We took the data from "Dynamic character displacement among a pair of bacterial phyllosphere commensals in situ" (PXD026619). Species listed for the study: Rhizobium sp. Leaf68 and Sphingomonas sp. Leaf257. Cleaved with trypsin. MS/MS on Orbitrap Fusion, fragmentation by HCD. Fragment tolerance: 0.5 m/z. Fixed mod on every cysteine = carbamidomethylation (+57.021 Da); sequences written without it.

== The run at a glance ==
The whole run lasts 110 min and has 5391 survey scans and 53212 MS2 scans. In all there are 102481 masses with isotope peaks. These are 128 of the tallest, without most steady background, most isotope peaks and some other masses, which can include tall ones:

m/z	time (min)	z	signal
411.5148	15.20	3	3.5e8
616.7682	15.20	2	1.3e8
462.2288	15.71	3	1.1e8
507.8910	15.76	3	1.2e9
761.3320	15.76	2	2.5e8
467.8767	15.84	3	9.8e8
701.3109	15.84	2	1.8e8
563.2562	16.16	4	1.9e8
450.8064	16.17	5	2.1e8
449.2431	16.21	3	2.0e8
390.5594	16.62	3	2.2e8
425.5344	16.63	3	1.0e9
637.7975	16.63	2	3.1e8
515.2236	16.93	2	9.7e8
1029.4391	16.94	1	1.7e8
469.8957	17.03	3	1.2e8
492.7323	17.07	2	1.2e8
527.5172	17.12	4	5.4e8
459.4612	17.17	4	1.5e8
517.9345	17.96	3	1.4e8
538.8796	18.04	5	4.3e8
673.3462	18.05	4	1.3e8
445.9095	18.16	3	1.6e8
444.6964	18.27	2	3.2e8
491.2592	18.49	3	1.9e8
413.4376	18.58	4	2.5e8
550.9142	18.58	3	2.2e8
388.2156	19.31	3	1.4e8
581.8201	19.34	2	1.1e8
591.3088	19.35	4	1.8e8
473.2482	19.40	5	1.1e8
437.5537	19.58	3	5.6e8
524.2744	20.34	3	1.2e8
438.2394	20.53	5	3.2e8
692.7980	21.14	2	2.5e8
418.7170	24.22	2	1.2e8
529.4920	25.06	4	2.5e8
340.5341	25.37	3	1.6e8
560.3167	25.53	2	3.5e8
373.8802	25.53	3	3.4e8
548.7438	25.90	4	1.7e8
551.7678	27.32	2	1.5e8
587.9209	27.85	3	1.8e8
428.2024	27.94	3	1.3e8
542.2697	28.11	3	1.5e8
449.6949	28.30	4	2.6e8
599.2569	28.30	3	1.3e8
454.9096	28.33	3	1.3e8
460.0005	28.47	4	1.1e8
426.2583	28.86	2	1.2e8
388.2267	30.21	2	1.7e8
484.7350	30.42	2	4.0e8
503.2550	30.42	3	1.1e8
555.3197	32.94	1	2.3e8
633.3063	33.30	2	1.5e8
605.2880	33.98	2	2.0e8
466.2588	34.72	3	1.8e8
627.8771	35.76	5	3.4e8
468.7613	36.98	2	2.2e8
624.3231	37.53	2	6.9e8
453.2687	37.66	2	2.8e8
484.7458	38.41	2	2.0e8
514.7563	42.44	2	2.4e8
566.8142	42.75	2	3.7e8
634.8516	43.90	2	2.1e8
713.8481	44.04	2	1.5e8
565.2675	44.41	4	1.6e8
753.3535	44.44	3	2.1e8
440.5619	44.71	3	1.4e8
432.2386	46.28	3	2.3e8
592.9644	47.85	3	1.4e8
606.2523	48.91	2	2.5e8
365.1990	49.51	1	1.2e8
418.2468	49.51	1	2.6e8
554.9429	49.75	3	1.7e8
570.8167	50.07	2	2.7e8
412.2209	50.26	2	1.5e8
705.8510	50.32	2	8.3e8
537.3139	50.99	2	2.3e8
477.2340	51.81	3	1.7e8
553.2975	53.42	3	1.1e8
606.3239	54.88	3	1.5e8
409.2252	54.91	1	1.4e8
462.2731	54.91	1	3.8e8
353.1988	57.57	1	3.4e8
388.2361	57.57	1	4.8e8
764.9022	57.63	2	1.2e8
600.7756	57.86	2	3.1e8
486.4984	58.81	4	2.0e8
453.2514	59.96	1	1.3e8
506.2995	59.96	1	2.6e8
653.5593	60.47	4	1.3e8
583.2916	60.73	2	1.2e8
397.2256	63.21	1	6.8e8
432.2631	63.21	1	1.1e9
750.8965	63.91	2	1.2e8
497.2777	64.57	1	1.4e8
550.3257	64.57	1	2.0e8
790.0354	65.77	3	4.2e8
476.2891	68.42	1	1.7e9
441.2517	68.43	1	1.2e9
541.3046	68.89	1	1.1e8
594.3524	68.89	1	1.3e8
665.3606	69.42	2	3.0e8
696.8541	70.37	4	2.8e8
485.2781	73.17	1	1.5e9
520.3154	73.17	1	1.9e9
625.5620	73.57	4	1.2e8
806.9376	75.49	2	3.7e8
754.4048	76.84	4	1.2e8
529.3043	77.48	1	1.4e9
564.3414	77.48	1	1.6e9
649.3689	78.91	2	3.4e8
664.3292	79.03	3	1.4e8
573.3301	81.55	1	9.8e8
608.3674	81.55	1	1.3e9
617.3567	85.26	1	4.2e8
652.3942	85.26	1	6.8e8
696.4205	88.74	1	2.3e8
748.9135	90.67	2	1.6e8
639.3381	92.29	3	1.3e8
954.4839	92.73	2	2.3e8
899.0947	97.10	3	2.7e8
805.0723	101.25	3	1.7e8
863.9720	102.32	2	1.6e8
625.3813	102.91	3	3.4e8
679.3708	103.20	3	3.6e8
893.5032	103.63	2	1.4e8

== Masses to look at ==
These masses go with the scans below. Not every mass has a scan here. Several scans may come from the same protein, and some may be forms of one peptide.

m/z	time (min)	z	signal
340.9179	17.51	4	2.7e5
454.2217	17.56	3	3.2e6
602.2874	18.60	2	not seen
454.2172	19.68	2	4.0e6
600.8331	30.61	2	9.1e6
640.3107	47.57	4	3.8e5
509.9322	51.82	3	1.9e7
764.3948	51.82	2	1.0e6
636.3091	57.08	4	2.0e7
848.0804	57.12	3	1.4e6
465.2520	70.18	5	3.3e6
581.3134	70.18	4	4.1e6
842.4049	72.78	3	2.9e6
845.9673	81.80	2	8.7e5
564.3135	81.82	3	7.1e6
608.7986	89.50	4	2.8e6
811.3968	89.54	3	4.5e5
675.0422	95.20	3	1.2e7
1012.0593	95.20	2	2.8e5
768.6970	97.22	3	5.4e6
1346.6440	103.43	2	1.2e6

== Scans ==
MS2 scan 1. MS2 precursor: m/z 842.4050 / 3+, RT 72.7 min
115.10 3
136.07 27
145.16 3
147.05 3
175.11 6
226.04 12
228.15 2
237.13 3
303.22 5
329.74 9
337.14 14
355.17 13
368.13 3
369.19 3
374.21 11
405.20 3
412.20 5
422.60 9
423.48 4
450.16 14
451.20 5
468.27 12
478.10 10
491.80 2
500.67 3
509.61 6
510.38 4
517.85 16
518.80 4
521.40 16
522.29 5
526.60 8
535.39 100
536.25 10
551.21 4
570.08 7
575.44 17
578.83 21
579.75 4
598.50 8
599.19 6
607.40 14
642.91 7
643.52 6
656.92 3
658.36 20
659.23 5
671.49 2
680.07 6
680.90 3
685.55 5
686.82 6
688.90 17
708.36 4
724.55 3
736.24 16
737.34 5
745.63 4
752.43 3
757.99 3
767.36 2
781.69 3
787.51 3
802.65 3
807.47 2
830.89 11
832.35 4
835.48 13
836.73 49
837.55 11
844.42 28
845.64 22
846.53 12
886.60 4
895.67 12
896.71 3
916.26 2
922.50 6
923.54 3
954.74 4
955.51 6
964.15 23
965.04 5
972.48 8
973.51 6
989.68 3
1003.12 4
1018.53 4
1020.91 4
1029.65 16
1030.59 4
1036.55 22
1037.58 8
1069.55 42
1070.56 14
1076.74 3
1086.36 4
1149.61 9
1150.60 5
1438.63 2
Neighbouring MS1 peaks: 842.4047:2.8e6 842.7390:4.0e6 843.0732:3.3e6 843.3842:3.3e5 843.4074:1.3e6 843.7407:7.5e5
Fragment assignments:
136.07  Imm-Y
175.11  y_1
237.13  b_3-NH3
303.22  y_2
329.74  y_5++
337.14  b_4-H2O
355.17  b_4
374.21  y_3
468.27  b_5
521.40  y_4
522.29  y_4 isotope
535.39  y_14+++ or y_9++
575.44  b_11++
578.83  y_10++
598.50  y_11-H2O++
607.40  y_11++
656.92  b_12++
658.36  y_5
659.23  y_5 isotope
685.55  b_13++
688.90  y_12++
708.36  a_7
745.63  y_13++
787.51  y_6
802.65  y_14++
807.47  a_8
835.48  b_8
836.73  prec-H2O+++
844.42  y_7
895.67  y_16++
922.50  b_9
923.54  b_9 isotope
964.15  y_17++
972.48  y_8
973.51  y_8 isotope
1003.12  b_19++
1018.53  b_10-H2O
1029.65  y_18++
1036.55  b_10
1037.58  b_10 isotope
1069.55  y_9
1070.56  y_9 isotope
1149.61  b_11
1150.60  b_11 isotope
First choice: (pyro)-QAATLMHVSNLYGSPQGEHFAQR [0.99]

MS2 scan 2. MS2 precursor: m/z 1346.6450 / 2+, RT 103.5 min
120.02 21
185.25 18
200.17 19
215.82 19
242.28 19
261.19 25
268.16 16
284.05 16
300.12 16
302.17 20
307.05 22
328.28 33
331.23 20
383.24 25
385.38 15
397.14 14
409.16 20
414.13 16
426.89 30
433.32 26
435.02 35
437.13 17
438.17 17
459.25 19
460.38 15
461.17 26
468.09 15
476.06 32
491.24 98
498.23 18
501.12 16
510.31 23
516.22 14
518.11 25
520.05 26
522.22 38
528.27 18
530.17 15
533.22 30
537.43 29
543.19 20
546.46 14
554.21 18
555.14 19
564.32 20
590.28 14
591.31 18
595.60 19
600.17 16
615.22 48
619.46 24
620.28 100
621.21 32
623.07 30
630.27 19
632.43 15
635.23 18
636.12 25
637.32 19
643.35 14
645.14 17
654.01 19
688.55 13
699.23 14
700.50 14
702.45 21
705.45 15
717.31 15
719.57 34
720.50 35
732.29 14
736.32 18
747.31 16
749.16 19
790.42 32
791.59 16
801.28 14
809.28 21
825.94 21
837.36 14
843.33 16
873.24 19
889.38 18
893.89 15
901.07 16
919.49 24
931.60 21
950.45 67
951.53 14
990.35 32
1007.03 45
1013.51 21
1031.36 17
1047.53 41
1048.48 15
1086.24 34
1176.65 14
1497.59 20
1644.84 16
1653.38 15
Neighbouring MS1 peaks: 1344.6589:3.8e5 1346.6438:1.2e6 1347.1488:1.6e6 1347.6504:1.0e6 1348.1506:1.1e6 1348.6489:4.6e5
Fragment assignments:
120.02  Imm-F
185.25  a_2
242.28  y_2-H2O
300.12  a_3
328.28  b_3
331.23  y_3
397.14  b_4-H2O
491.24  y_4
498.23  b_5-H2O
516.22  b_5
620.28  y_5
621.21  y_5 isotope
719.57  y_6
790.42  y_7
791.59  y_7 isotope
919.49  y_8
950.45  b_9
951.53  b_9 isotope
990.35  y_9
1047.53  y_10
1048.48  y_10 isotope
First choice: LVDSTFADTVFFTNSGAEAVECAIK [0.99]

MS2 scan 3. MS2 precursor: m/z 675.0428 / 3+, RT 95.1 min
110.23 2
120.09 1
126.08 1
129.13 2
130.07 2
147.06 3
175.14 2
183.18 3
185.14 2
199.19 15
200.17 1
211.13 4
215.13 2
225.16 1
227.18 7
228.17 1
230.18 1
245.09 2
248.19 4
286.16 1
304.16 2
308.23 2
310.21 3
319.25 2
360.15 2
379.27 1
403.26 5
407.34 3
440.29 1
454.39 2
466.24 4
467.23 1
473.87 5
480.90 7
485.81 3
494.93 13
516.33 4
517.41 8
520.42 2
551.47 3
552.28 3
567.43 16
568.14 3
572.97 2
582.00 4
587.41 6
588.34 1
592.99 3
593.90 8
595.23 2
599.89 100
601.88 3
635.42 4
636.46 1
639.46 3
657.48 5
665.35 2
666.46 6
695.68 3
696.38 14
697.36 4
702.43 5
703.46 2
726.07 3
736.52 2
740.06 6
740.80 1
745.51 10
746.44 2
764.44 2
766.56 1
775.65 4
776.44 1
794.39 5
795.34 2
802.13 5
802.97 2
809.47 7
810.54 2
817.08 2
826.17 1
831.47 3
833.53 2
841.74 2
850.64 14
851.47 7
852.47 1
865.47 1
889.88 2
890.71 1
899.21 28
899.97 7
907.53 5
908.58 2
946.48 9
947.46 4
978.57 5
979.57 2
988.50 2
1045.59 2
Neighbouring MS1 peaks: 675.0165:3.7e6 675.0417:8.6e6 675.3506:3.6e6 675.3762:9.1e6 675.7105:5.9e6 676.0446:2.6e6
Fragment assignments:
110.23  Imm-H
129.13  y_1-H2O
147.06  y_1
199.19  a_2
227.18  b_2
248.19  y_2
319.25  y_3
403.26  b_4-H2O
466.24  y_4
467.23  y_4 isotope
516.33  b_5-H2O
567.43  y_15+++
582.00  y_10++
593.90  y_16-H2O+++
595.23  y_5
599.89  y_16+++
639.46  y_11++
696.38  y_6
697.36  y_6 isotope
745.51  y_13++
802.13  y_14++
809.47  y_7
810.54  y_7 isotope
850.64  y_15++
899.21  y_16++
946.48  y_8
947.46  y_8 isotope
First choice: ILPPLVIDESHITEFATK [0.99]

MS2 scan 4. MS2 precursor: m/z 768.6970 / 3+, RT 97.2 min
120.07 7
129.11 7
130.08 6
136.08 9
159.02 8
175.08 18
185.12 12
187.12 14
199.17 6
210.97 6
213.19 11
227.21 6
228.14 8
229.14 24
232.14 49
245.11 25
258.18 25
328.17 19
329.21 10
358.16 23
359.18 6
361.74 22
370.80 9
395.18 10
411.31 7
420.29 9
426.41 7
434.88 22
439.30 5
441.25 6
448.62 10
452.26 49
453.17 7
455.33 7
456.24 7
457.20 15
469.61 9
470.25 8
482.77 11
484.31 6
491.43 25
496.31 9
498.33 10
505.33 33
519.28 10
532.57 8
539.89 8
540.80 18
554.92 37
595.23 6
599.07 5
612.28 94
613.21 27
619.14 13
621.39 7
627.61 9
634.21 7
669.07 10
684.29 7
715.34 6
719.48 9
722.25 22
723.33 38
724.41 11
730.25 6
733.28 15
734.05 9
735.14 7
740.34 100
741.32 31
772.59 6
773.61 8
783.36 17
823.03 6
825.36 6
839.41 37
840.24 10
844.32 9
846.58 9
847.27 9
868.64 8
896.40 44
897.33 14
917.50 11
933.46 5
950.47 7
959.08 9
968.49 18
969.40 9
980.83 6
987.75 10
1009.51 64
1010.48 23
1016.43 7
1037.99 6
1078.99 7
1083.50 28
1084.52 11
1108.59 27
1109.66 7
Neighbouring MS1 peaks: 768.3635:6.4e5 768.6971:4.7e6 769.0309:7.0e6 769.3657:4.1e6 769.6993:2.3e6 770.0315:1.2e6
Fragment assignments:
136.08  Imm-Y
175.08  y_1
232.14  y_2 or b_2
370.80  y_6++
395.18  y_3
420.29  y_7++
452.26  y_4
453.17  y_4 isotope
505.33  b_9++
554.92  b_10++
612.28  y_5
669.07  b_12++
723.33  y_6-NH3
724.41  y_6-NH3 isotope
733.28  b_13++
740.34  y_6
741.32  y_6 isotope
783.36  b_7
839.41  y_7
840.24  y_7 isotope
846.58  y_15++
847.27  b_15++
896.40  b_8
897.33  b_8 isotope
950.47  y_8-H2O
968.49  y_8
969.40  y_8 isotope
1009.51  b_9
1010.48  b_9 isotope
1083.50  y_9
1084.52  y_9 isotope
1108.59  b_10
1109.66  b_10 isotope
First choice: ACDEHGLLLVLDEVQCGYGR [0.99]

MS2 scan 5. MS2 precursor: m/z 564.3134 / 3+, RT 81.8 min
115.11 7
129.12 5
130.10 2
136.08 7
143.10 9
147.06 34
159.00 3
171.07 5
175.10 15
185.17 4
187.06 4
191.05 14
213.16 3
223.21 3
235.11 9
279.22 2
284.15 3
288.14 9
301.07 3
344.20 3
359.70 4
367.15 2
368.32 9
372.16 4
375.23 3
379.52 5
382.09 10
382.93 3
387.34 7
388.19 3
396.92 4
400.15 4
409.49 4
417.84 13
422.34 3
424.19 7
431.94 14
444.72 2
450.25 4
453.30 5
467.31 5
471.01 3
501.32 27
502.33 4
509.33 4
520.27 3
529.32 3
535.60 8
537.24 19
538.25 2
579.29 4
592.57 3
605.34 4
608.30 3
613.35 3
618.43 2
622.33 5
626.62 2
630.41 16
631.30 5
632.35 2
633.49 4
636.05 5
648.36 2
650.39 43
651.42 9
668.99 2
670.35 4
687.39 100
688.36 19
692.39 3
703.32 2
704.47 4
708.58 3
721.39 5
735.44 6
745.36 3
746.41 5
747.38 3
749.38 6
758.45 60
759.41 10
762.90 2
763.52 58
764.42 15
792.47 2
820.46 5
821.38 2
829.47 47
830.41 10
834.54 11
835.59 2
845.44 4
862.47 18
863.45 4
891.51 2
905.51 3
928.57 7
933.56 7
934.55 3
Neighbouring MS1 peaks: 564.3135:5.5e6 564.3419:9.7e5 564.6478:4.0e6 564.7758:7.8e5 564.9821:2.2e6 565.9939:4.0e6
Fragment assignments:
175.10  y_1
288.14  y_2
367.15  b_3
382.09  b_7++
387.34  y_3
424.19  b_4
431.94  b_8++
501.32  y_4
502.33  y_4 isotope
537.24  b_5
538.25  b_5 isotope
630.41  y_5
631.30  y_5 isotope
650.39  b_6
651.42  b_6 isotope
687.39  y_6
688.36  y_6 isotope
745.36  b_7-H2O
746.41  b_7-NH3
758.45  y_7
759.41  y_7 isotope
763.52  b_7
764.42  b_7 isotope
829.47  y_8
830.41  y_8 isotope
834.54  a_8
862.47  b_8
863.45  b_8 isotope
928.57  y_9
933.56  b_9
934.55  b_9 isotope
First choice: DNHGLLLVAAGENVIR [0.99]

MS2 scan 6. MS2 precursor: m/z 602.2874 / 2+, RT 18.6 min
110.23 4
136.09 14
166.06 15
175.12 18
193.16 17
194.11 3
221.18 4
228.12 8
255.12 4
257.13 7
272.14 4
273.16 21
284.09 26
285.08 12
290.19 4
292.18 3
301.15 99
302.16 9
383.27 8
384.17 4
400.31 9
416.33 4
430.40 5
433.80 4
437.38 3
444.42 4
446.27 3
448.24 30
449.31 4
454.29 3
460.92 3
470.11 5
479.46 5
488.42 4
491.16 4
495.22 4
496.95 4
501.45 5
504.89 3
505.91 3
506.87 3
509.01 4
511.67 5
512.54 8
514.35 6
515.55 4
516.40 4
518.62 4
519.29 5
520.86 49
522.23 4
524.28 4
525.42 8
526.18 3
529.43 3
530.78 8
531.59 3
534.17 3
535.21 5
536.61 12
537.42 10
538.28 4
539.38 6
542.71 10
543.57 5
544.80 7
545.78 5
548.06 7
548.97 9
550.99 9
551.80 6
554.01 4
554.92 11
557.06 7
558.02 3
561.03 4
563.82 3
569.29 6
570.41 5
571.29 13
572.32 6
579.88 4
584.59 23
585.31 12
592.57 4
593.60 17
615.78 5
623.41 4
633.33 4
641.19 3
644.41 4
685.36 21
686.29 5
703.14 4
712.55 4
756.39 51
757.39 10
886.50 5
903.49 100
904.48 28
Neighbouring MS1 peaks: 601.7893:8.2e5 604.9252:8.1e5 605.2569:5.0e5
Fragment assignments:
175.12  y_1
273.16  a_2
284.09  b_2-NH3
301.15  b_2
383.27  y_3-NH3
400.31  y_3
448.24  b_3
449.31  b_3 isotope
514.35  y_4
519.29  b_4
520.86  y_9++
571.29  y_5
572.32  y_5 isotope
593.60  prec-H2O++
633.33  b_5
685.36  y_6
686.29  y_6 isotope
756.39  y_7
757.39  y_7 isotope
903.49  y_8
904.48  y_8 isotope
First choice: YHFANGNPQR [0.99]

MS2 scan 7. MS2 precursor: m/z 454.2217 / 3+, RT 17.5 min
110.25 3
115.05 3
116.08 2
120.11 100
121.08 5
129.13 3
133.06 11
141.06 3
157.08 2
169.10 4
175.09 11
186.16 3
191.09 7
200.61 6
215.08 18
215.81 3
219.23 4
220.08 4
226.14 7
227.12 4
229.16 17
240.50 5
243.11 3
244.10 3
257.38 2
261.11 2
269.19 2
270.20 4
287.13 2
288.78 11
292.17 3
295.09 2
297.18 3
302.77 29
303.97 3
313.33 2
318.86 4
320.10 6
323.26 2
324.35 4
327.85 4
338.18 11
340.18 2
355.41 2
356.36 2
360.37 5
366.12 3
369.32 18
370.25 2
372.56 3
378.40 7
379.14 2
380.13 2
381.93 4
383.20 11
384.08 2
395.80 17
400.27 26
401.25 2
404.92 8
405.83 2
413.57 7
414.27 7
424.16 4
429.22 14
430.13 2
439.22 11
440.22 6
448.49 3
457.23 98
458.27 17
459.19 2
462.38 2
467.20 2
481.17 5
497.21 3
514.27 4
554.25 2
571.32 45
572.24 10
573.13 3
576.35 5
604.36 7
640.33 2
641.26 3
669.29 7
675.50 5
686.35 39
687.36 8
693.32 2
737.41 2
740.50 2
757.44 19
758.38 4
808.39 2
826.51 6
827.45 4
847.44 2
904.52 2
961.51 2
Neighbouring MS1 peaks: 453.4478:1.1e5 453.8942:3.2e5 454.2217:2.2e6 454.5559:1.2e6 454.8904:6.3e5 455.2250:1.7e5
Compared with scan 6, this peptide measures about 157.08 Da heavier. Recurring here: scan 6's y_1, y_3, y_4 and y_5.
Fragment assignments:
120.11  Imm-F
129.13  a_1
175.09  y_1
229.16  b_3++
292.17  a_2
302.77  b_4++
320.10  b_2
338.18  b_5++
383.20  y_3-NH3
384.08  y_3-NH3 isotope
395.80  b_6++
400.27  y_3
401.25  y_3 isotope
429.22  a_3
439.22  b_3-H2O
457.23  b_3
458.27  b_3 isotope
514.27  y_4
571.32  y_5
572.24  y_5 isotope
604.36  b_4
686.35  y_6
687.36  y_6 isotope
757.44  y_7
758.38  y_7 isotope
847.44  b_7
904.52  y_8
961.51  b_8
First choice: RYHFAN(deam)GNPQR [0.99]

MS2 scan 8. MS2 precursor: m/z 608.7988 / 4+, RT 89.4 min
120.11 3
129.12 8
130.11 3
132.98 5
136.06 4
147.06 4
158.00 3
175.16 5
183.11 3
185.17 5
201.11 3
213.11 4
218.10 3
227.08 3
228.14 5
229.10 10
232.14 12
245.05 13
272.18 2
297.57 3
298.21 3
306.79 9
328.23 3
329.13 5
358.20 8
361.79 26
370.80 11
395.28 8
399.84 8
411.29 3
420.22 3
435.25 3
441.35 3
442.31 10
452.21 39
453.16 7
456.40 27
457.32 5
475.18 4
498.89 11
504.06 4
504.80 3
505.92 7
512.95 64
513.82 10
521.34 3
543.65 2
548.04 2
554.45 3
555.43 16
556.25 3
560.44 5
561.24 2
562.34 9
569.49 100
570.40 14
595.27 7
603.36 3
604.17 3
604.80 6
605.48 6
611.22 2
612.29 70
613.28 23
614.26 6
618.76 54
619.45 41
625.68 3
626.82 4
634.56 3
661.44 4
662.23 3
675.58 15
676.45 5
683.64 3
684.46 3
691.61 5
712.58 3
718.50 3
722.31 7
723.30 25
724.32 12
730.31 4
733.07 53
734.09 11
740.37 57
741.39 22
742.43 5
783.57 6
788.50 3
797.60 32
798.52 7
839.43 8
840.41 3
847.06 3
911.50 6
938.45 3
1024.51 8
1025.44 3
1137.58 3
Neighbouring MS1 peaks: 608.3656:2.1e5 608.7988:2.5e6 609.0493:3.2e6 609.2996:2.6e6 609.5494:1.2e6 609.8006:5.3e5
Relative to scan 4, the neutral mass is about 128.10 Da heavier. Shared peaks include scan 4's y_1, y_3, y_4, y_5, y_6, y_6++ and y_7. Shifted by that mass, divided by the ion's charge: that scan's b_8 to 1024.51 (b_9 here), b_9 to 1137.58 (b_10 here), b_9++ to 569.49 (b_10++ here), b_10++ to 618.76 (b_11++ here), b_12++ to 733.07 (b_13++ here).
Fragment assignments:
136.06  Imm-Y
175.16  y_1
183.11  b_2-NH3
232.14  y_2
306.79  y_5++
370.80  y_6++
395.28  y_3
399.84  b_7++
435.25  y_4-NH3
452.21  y_4
453.16  y_4 isotope
456.40  b_8++
475.18  b_4
512.95  b_9++
569.49  b_10++
595.27  y_5-NH3
604.17  b_5
612.29  y_5
613.28  y_5 isotope
618.76  b_11++
675.58  b_12++
722.31  y_6-H2O
723.30  b_6-H2O or y_6-NH3
733.07  b_13++
740.37  y_6
797.60  b_14++
839.43  y_7
840.41  y_7 isotope
1024.51  b_9
1025.44  b_9 isotope
1137.58  b_10
First choice: KACDEHGLLLVLDEVQCGYGR [0.99]

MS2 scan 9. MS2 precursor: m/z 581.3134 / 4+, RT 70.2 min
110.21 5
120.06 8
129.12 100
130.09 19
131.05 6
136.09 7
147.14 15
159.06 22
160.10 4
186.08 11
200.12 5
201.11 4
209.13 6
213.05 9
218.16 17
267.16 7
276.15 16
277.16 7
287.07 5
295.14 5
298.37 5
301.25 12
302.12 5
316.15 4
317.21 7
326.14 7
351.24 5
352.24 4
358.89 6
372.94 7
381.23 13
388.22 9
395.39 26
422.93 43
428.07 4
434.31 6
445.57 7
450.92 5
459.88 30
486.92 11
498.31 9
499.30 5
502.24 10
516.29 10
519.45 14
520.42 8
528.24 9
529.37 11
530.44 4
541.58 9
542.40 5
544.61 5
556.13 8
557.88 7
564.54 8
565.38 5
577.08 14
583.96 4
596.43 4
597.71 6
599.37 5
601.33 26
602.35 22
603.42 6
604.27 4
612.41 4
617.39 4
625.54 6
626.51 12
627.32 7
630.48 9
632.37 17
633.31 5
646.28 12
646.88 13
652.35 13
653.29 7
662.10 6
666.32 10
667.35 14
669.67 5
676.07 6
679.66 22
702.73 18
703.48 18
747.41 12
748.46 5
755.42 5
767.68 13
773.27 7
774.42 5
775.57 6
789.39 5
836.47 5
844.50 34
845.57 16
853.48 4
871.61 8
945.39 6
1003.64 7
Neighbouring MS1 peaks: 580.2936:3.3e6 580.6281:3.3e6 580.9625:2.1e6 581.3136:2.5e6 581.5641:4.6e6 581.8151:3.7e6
Fragment assignments:
120.06  Imm-F
129.12  y_1-H2O
136.09  Imm-Y
147.14  y_1
159.06  b_2
200.12  y_2-H2O
218.16  y_2
317.21  y_3
388.22  y_4
395.39  b_7++
422.93  y_8++
434.31  b_4
459.88  b_8++
486.92  y_9++
502.24  y_5-NH3
516.29  b_9++
519.45  y_5
577.08  prec-H2O++++
626.51  b_11++
630.48  y_17+++
632.37  y_6
633.31  y_6 isotope
646.28  y_12++
652.35  b_6
653.29  b_6 isotope
679.66  y_18+++
702.73  y_13++ or b_19+++
747.41  y_7
748.46  y_7 isotope
767.68  y_14++
789.39  b_7
844.50  y_8
845.57  y_8 isotope
871.61  y_16++
First choice: TGKFFAHELYGVKPDIMAVAK [0.99]

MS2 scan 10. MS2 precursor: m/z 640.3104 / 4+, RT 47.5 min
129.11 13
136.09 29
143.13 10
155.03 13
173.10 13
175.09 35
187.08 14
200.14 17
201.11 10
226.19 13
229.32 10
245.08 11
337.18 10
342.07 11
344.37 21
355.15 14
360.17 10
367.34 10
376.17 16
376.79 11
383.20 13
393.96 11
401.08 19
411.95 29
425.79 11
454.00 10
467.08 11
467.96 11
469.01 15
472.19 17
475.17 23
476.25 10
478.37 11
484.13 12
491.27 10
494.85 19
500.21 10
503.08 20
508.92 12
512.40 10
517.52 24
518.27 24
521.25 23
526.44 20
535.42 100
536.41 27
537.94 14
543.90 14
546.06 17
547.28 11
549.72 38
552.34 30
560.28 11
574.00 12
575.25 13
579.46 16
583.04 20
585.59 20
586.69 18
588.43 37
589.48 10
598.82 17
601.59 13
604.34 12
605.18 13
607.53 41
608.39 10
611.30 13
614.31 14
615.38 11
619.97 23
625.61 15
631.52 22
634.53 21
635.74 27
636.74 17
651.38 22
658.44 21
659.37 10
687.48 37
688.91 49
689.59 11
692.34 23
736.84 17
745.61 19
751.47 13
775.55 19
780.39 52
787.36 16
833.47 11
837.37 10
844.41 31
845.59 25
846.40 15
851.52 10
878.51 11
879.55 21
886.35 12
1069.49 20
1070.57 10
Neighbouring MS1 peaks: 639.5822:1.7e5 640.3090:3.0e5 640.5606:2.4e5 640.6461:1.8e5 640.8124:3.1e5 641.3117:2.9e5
Against scan 1, this peptide measures about 33.02 Da heavier. Recurring here: scan 1's y_1, y_4, y_5, y_6, y_7, y_11++ and y_12++.
Fragment assignments:
136.09  Imm-Y
175.09  y_1
200.14  b_2
521.25  y_4
607.53  y_11++
614.31  b_6-H2O
658.44  y_5
659.37  y_5 isotope
688.91  y_12++
745.61  y_13++ or b_14++
787.36  y_6
844.41  y_7
1069.49  y_9 or b_10
First choice: QAATLM(ox)HVSNLYGSPQGEHFAQR [0.99]

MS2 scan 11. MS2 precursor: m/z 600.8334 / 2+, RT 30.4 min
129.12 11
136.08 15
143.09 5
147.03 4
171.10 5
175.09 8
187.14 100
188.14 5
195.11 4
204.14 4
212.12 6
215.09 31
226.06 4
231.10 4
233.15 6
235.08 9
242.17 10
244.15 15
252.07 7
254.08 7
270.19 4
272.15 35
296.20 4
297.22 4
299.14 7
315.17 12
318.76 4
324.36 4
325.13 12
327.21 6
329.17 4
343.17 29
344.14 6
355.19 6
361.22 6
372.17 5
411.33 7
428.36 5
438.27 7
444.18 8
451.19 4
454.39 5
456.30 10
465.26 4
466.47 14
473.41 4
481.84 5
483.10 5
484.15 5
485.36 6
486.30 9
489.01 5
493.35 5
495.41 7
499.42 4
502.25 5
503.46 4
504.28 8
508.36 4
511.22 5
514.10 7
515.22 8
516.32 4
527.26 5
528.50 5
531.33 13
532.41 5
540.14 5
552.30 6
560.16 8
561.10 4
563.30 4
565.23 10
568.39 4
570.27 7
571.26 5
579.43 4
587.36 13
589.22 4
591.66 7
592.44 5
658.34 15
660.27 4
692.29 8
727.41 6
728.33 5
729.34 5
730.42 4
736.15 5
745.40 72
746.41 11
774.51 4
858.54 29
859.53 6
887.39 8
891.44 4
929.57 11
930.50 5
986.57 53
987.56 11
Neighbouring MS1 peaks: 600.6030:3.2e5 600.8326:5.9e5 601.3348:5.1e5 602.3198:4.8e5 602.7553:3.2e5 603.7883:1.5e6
Fragment assignments:
129.12  y_1-H2O
187.14  a_2
215.09  b_2
244.15  y_2 or a_3
254.08  b_3-H2O
272.15  b_3
315.17  a_4
325.13  b_4-H2O
343.17  b_4
355.19  y_3-NH3
372.17  y_3
428.36  a_5
438.27  b_5-H2O
456.30  b_5
486.30  y_4
570.27  y_5-NH3
587.36  y_5
658.34  y_6
727.41  y_7-H2O
745.40  y_7
746.41  y_7 isotope
858.54  y_8
859.53  y_8 isotope
929.57  y_9
930.50  y_9 isotope
986.57  y_10
987.56  y_10 isotope
First choice: TLGAISATNQPK [0.99]

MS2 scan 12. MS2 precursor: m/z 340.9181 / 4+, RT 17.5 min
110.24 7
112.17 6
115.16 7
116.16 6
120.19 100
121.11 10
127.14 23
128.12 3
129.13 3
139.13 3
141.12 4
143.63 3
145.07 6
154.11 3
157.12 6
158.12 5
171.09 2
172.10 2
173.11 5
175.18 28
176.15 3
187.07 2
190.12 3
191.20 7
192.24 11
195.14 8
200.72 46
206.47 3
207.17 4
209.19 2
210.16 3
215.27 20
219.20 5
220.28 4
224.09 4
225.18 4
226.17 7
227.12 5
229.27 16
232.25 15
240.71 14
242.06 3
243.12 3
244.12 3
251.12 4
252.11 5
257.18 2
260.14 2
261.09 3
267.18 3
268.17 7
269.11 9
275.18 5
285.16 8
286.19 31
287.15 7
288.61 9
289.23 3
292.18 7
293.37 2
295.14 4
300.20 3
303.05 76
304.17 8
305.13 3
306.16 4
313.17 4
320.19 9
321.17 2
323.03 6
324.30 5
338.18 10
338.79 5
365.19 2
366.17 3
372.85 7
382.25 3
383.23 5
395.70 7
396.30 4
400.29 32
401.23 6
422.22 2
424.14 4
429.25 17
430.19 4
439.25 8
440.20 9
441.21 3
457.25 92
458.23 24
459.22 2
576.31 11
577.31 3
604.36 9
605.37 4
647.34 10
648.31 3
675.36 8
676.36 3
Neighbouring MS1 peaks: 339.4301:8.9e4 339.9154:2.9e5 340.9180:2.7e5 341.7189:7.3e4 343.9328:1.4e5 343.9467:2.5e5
Same neutral mass as scan 7, at another charge and at about the same time. The peaks in common include scan 7's b_2, b_3, b_3++, b_4, b_5++, y_1 and y_3.
Fragment assignments:
120.19  Imm-F
175.18  y_1
200.72  y_3++
229.27  b_3++
285.16  y_2-H2O
286.19  y_5++
292.18  a_2
303.05  y_2 or b_4++
320.19  b_2
338.18  b_5++
400.29  y_3
401.23  y_3 isotope
429.25  a_3
439.25  b_3-H2O
440.20  b_3-NH3
441.21  b_3-NH3 isotope
457.25  b_3
458.23  b_3 isotope
576.31  a_4
604.36  b_4
605.37  b_4 isotope
675.36  b_5
676.36  b_5 isotope
First choice: RYHFAN(deam)GNPQR [0.80] / R(cit)YHFANGNPQR [0.10]
Same sequence; the site is what is uncertain.

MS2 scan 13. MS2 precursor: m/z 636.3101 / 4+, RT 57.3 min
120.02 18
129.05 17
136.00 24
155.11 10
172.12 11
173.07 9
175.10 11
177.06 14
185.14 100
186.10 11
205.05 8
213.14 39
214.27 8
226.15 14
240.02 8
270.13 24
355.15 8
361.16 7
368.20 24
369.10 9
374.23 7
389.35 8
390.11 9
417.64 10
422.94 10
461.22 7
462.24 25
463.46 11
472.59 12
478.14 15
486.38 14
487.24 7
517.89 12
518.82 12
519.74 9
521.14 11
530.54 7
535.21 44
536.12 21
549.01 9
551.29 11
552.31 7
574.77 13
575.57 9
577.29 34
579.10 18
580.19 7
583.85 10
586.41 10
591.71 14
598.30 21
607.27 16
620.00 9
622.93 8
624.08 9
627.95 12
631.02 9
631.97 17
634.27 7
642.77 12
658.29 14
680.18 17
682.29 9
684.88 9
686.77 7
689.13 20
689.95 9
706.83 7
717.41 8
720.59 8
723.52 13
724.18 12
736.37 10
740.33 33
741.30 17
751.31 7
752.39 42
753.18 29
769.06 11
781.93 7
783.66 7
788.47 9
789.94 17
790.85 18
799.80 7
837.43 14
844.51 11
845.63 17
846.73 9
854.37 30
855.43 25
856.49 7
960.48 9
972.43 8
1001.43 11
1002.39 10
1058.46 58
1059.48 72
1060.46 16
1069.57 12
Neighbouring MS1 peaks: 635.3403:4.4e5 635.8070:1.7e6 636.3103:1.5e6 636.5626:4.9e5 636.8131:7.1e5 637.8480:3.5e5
Relative to scan 10, the neutral mass is about 16.00 Da lighter. The peaks in common include scan 10's y_1, y_4, y_5, y_7, y_11++ and y_12++.
Fragment assignments:
120.02  Imm-F
136.00  Imm-Y
172.12  a_2
175.10  y_1
355.15  b_4-NH3
374.23  y_3
521.14  y_4
535.21  y_9++ or y_14+++
583.85  b_11++
598.30  b_6-H2O or y_11-H2O++
607.27  y_11++
631.97  prec-H2O++++
658.29  y_5
686.77  y_18+++
689.13  y_12++
736.37  b_7-NH3 or y_13-H2O++
781.93  y_21+++
844.51  y_7
972.43  y_8
1069.57  y_9
First choice: QAATLMHVSNLYGSPQGEHFAQR [0.99]

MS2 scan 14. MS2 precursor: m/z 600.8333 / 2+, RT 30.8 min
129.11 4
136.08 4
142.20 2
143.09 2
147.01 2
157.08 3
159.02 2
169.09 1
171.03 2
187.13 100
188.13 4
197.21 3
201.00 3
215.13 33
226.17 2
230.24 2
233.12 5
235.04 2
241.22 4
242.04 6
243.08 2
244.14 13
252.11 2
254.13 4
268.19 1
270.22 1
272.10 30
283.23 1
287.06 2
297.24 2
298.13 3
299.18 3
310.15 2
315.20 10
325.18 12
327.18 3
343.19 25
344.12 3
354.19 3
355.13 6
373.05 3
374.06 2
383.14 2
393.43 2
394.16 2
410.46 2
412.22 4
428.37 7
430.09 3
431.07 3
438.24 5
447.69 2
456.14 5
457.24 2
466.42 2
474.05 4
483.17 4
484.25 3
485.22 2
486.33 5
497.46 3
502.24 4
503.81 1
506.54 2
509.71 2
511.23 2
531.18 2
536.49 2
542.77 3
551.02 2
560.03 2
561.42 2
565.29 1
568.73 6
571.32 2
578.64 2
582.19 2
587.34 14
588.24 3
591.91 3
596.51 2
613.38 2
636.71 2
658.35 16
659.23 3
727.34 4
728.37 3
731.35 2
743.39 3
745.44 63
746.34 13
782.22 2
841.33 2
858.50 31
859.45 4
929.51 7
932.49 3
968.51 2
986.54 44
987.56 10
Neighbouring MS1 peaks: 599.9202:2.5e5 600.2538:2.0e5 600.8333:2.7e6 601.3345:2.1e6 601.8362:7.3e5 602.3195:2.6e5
Same precursor as scan 11 and at about the same time. Shared peaks include that scan's b_3, b_4, y_4, y_5, y_6, y_7, y_8 and y_10.
Fragment assignments:
129.11  y_1-H2O
187.13  a_2
197.21  b_2-H2O
215.13  b_2
244.14  y_2 or a_3
254.13  b_3-H2O
272.10  b_3
315.20  a_4
325.18  b_4-H2O
343.19  b_4
354.19  y_3-H2O
428.37  a_5
438.24  b_5-H2O
486.33  y_4
587.34  y_5
588.24  y_5 isotope
658.35  y_6
659.23  y_6 isotope
727.34  y_7-H2O
745.44  y_7
746.34  y_7 isotope
858.50  y_8
859.45  y_8 isotope
968.51  y_10-H2O
986.54  y_10
987.56  y_10 isotope
First choice: TLGAISATNQPK [0.99]

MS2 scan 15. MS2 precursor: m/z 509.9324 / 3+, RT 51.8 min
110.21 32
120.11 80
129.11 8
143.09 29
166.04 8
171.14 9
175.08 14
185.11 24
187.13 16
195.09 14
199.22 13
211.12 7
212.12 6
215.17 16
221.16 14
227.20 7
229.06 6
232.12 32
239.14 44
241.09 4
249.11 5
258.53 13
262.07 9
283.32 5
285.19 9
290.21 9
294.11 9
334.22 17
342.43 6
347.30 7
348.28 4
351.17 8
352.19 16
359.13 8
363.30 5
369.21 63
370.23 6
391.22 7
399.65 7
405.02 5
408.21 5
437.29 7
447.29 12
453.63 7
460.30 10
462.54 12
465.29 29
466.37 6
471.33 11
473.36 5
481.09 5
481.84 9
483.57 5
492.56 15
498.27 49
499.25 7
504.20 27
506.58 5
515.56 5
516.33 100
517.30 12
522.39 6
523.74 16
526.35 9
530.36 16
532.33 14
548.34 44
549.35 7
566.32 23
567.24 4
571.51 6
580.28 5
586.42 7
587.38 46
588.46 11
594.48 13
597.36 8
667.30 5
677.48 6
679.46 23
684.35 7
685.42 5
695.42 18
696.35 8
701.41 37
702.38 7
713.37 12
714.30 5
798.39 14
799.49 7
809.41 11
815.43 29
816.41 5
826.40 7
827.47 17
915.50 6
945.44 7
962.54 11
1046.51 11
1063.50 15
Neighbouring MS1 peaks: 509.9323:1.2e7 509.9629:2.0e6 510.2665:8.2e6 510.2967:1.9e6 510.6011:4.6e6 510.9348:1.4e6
Fragment assignments:
110.21  Imm-H
120.11  Imm-F
175.08  y_1
185.11  y_3++
211.12  a_2
215.17  y_2-NH3
221.16  b_2-H2O
232.12  y_2
239.14  b_2
334.22  b_3-H2O
351.17  y_6++ or y_3-H2O
352.19  b_3
369.21  y_3
370.23  y_3 isotope
408.21  y_7++
437.29  a_4
447.29  b_4-H2O
465.29  b_4
466.37  b_4 isotope
471.33  b_8++
481.84  y_8++
498.27  y_4-H2O
504.20  prec-H2O+++
516.33  y_4
517.30  y_4 isotope
532.33  y_9++
548.34  b_5-H2O
549.35  b_5-H2O isotope
566.32  b_5
567.24  b_5 isotope
587.38  y_5
588.46  y_5 isotope
677.48  b_12++
684.35  y_6-NH3
695.42  b_6-H2O
696.35  b_6-H2O isotope
701.41  y_6
702.38  y_6 isotope
713.37  b_6
714.30  b_6 isotope
798.39  y_7-NH3
799.49  y_7-NH3 isotope
809.41  b_7-H2O
815.43  y_7
816.41  y_7 isotope
827.47  b_7
945.44  y_8-NH3
962.54  y_8
1046.51  y_9-NH3
1063.50  y_9
First choice: HTLITFNNAFHGR [0.99]

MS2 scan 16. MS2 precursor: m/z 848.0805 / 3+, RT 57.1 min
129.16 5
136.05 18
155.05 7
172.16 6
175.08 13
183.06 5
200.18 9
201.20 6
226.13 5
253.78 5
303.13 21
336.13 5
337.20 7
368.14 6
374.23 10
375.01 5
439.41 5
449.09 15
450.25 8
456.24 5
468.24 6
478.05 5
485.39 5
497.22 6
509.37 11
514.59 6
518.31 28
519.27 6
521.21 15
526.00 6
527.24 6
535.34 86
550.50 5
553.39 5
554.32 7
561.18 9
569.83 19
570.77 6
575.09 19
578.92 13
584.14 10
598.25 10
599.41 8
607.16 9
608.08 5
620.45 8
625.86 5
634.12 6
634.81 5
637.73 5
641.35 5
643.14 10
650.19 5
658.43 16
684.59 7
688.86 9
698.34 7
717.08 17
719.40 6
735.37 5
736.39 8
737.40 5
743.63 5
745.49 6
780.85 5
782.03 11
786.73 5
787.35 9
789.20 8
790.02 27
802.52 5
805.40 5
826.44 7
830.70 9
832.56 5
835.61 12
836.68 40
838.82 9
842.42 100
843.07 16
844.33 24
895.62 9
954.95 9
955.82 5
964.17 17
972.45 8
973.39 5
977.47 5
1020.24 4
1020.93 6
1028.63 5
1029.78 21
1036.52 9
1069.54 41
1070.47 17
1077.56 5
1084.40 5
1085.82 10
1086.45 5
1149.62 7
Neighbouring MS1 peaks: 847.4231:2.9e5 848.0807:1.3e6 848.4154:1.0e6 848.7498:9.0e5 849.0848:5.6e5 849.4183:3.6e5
The same neutral mass as scan 13, in a different charge state and at about the same time. Shared peaks include that scan's y_4, y_5, y_7, y_8, y_9, y_11++, y_12++ and y_21+++.
Fragment assignments:
136.05  Imm-Y
172.16  a_2
175.08  y_1
183.06  b_2-NH3
200.18  b_2
303.13  y_2
374.23  y_3
468.24  b_5-NH3
521.21  y_4
527.24  b_10++
535.34  y_14+++ or y_9++
578.92  y_10++
584.14  b_11++
598.25  b_6-H2O or y_11-H2O++
607.16  y_11++
643.14  y_17+++
658.43  y_5
688.86  y_12++
735.37  b_7-H2O
736.39  y_13-H2O++ or b_7-NH3
745.49  y_13++
782.03  y_21+++
787.35  y_6
790.02  b_22+++
802.52  y_14++
826.44  y_7-H2O
842.42  prec-H2O+++
844.33  y_7
895.62  y_16++
954.95  y_17-H2O++
964.17  y_17++
972.45  y_8
973.39  y_8 isotope
1029.78  y_18++
1036.52  b_10-NH3
1069.54  y_9
1070.47  y_9 isotope
First choice: QAATLMHVSNLYGSPQGEHFAQR [0.99]

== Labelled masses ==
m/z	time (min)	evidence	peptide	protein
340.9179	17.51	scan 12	RYHFAN(deam)GNPQR (site uncertain)	argD
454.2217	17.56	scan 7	RYHFAN(deam)GNPQR	argD
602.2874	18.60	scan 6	YHFANGNPQR	argD
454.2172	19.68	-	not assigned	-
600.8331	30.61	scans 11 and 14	TLGAISATNQPK	argD
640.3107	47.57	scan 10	QAATLM(ox)HVSNLYGSPQGEHFAQR	argD
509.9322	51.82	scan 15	HTLITFNNAFHGR	argD
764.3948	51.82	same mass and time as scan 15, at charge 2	HTLITFNNAFHGR	argD
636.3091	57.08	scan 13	QAATLMHVSNLYGSPQGEHFAQR	argD
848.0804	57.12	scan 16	QAATLMHVSNLYGSPQGEHFAQR	argD
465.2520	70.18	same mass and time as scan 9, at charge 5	TGKFFAHELYGVKPDIMAVAK	argD
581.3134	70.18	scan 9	TGKFFAHELYGVKPDIMAVAK	argD
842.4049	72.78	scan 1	(pyro)-QAATLMHVSNLYGSPQGEHFAQR	argD
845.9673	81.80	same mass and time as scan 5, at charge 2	DNHGLLLVAAGENVIR	a variant or close relative of argD
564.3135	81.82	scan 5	DNHGLLLVAAGENVIR	a variant or close relative of argD
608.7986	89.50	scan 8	KACDEHGLLLVLDEVQCGYGR	argD
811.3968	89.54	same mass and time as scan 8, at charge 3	KACDEHGLLLVLDEVQCGYGR	argD
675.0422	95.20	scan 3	ILPPLVIDESHITEFATK	a variant or close relative of argD
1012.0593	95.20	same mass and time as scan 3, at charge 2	ILPPLVIDESHITEFATK	a variant or close relative of argD
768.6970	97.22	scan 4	ACDEHGLLLVLDEVQCGYGR	argD
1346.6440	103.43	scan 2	LVDSTFADTVFFTNSGAEAVECAIK	argD

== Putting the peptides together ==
- Scans 1, 2, 3, 4, 5, 6, 7, 8, 9, 10, 11, 12, 13, 14, 15 and 16: 11 peptides of Acetylornithine aminotransferase (argD, A0A147JA06, Sphingomonas sanguinis) or of its close relatives.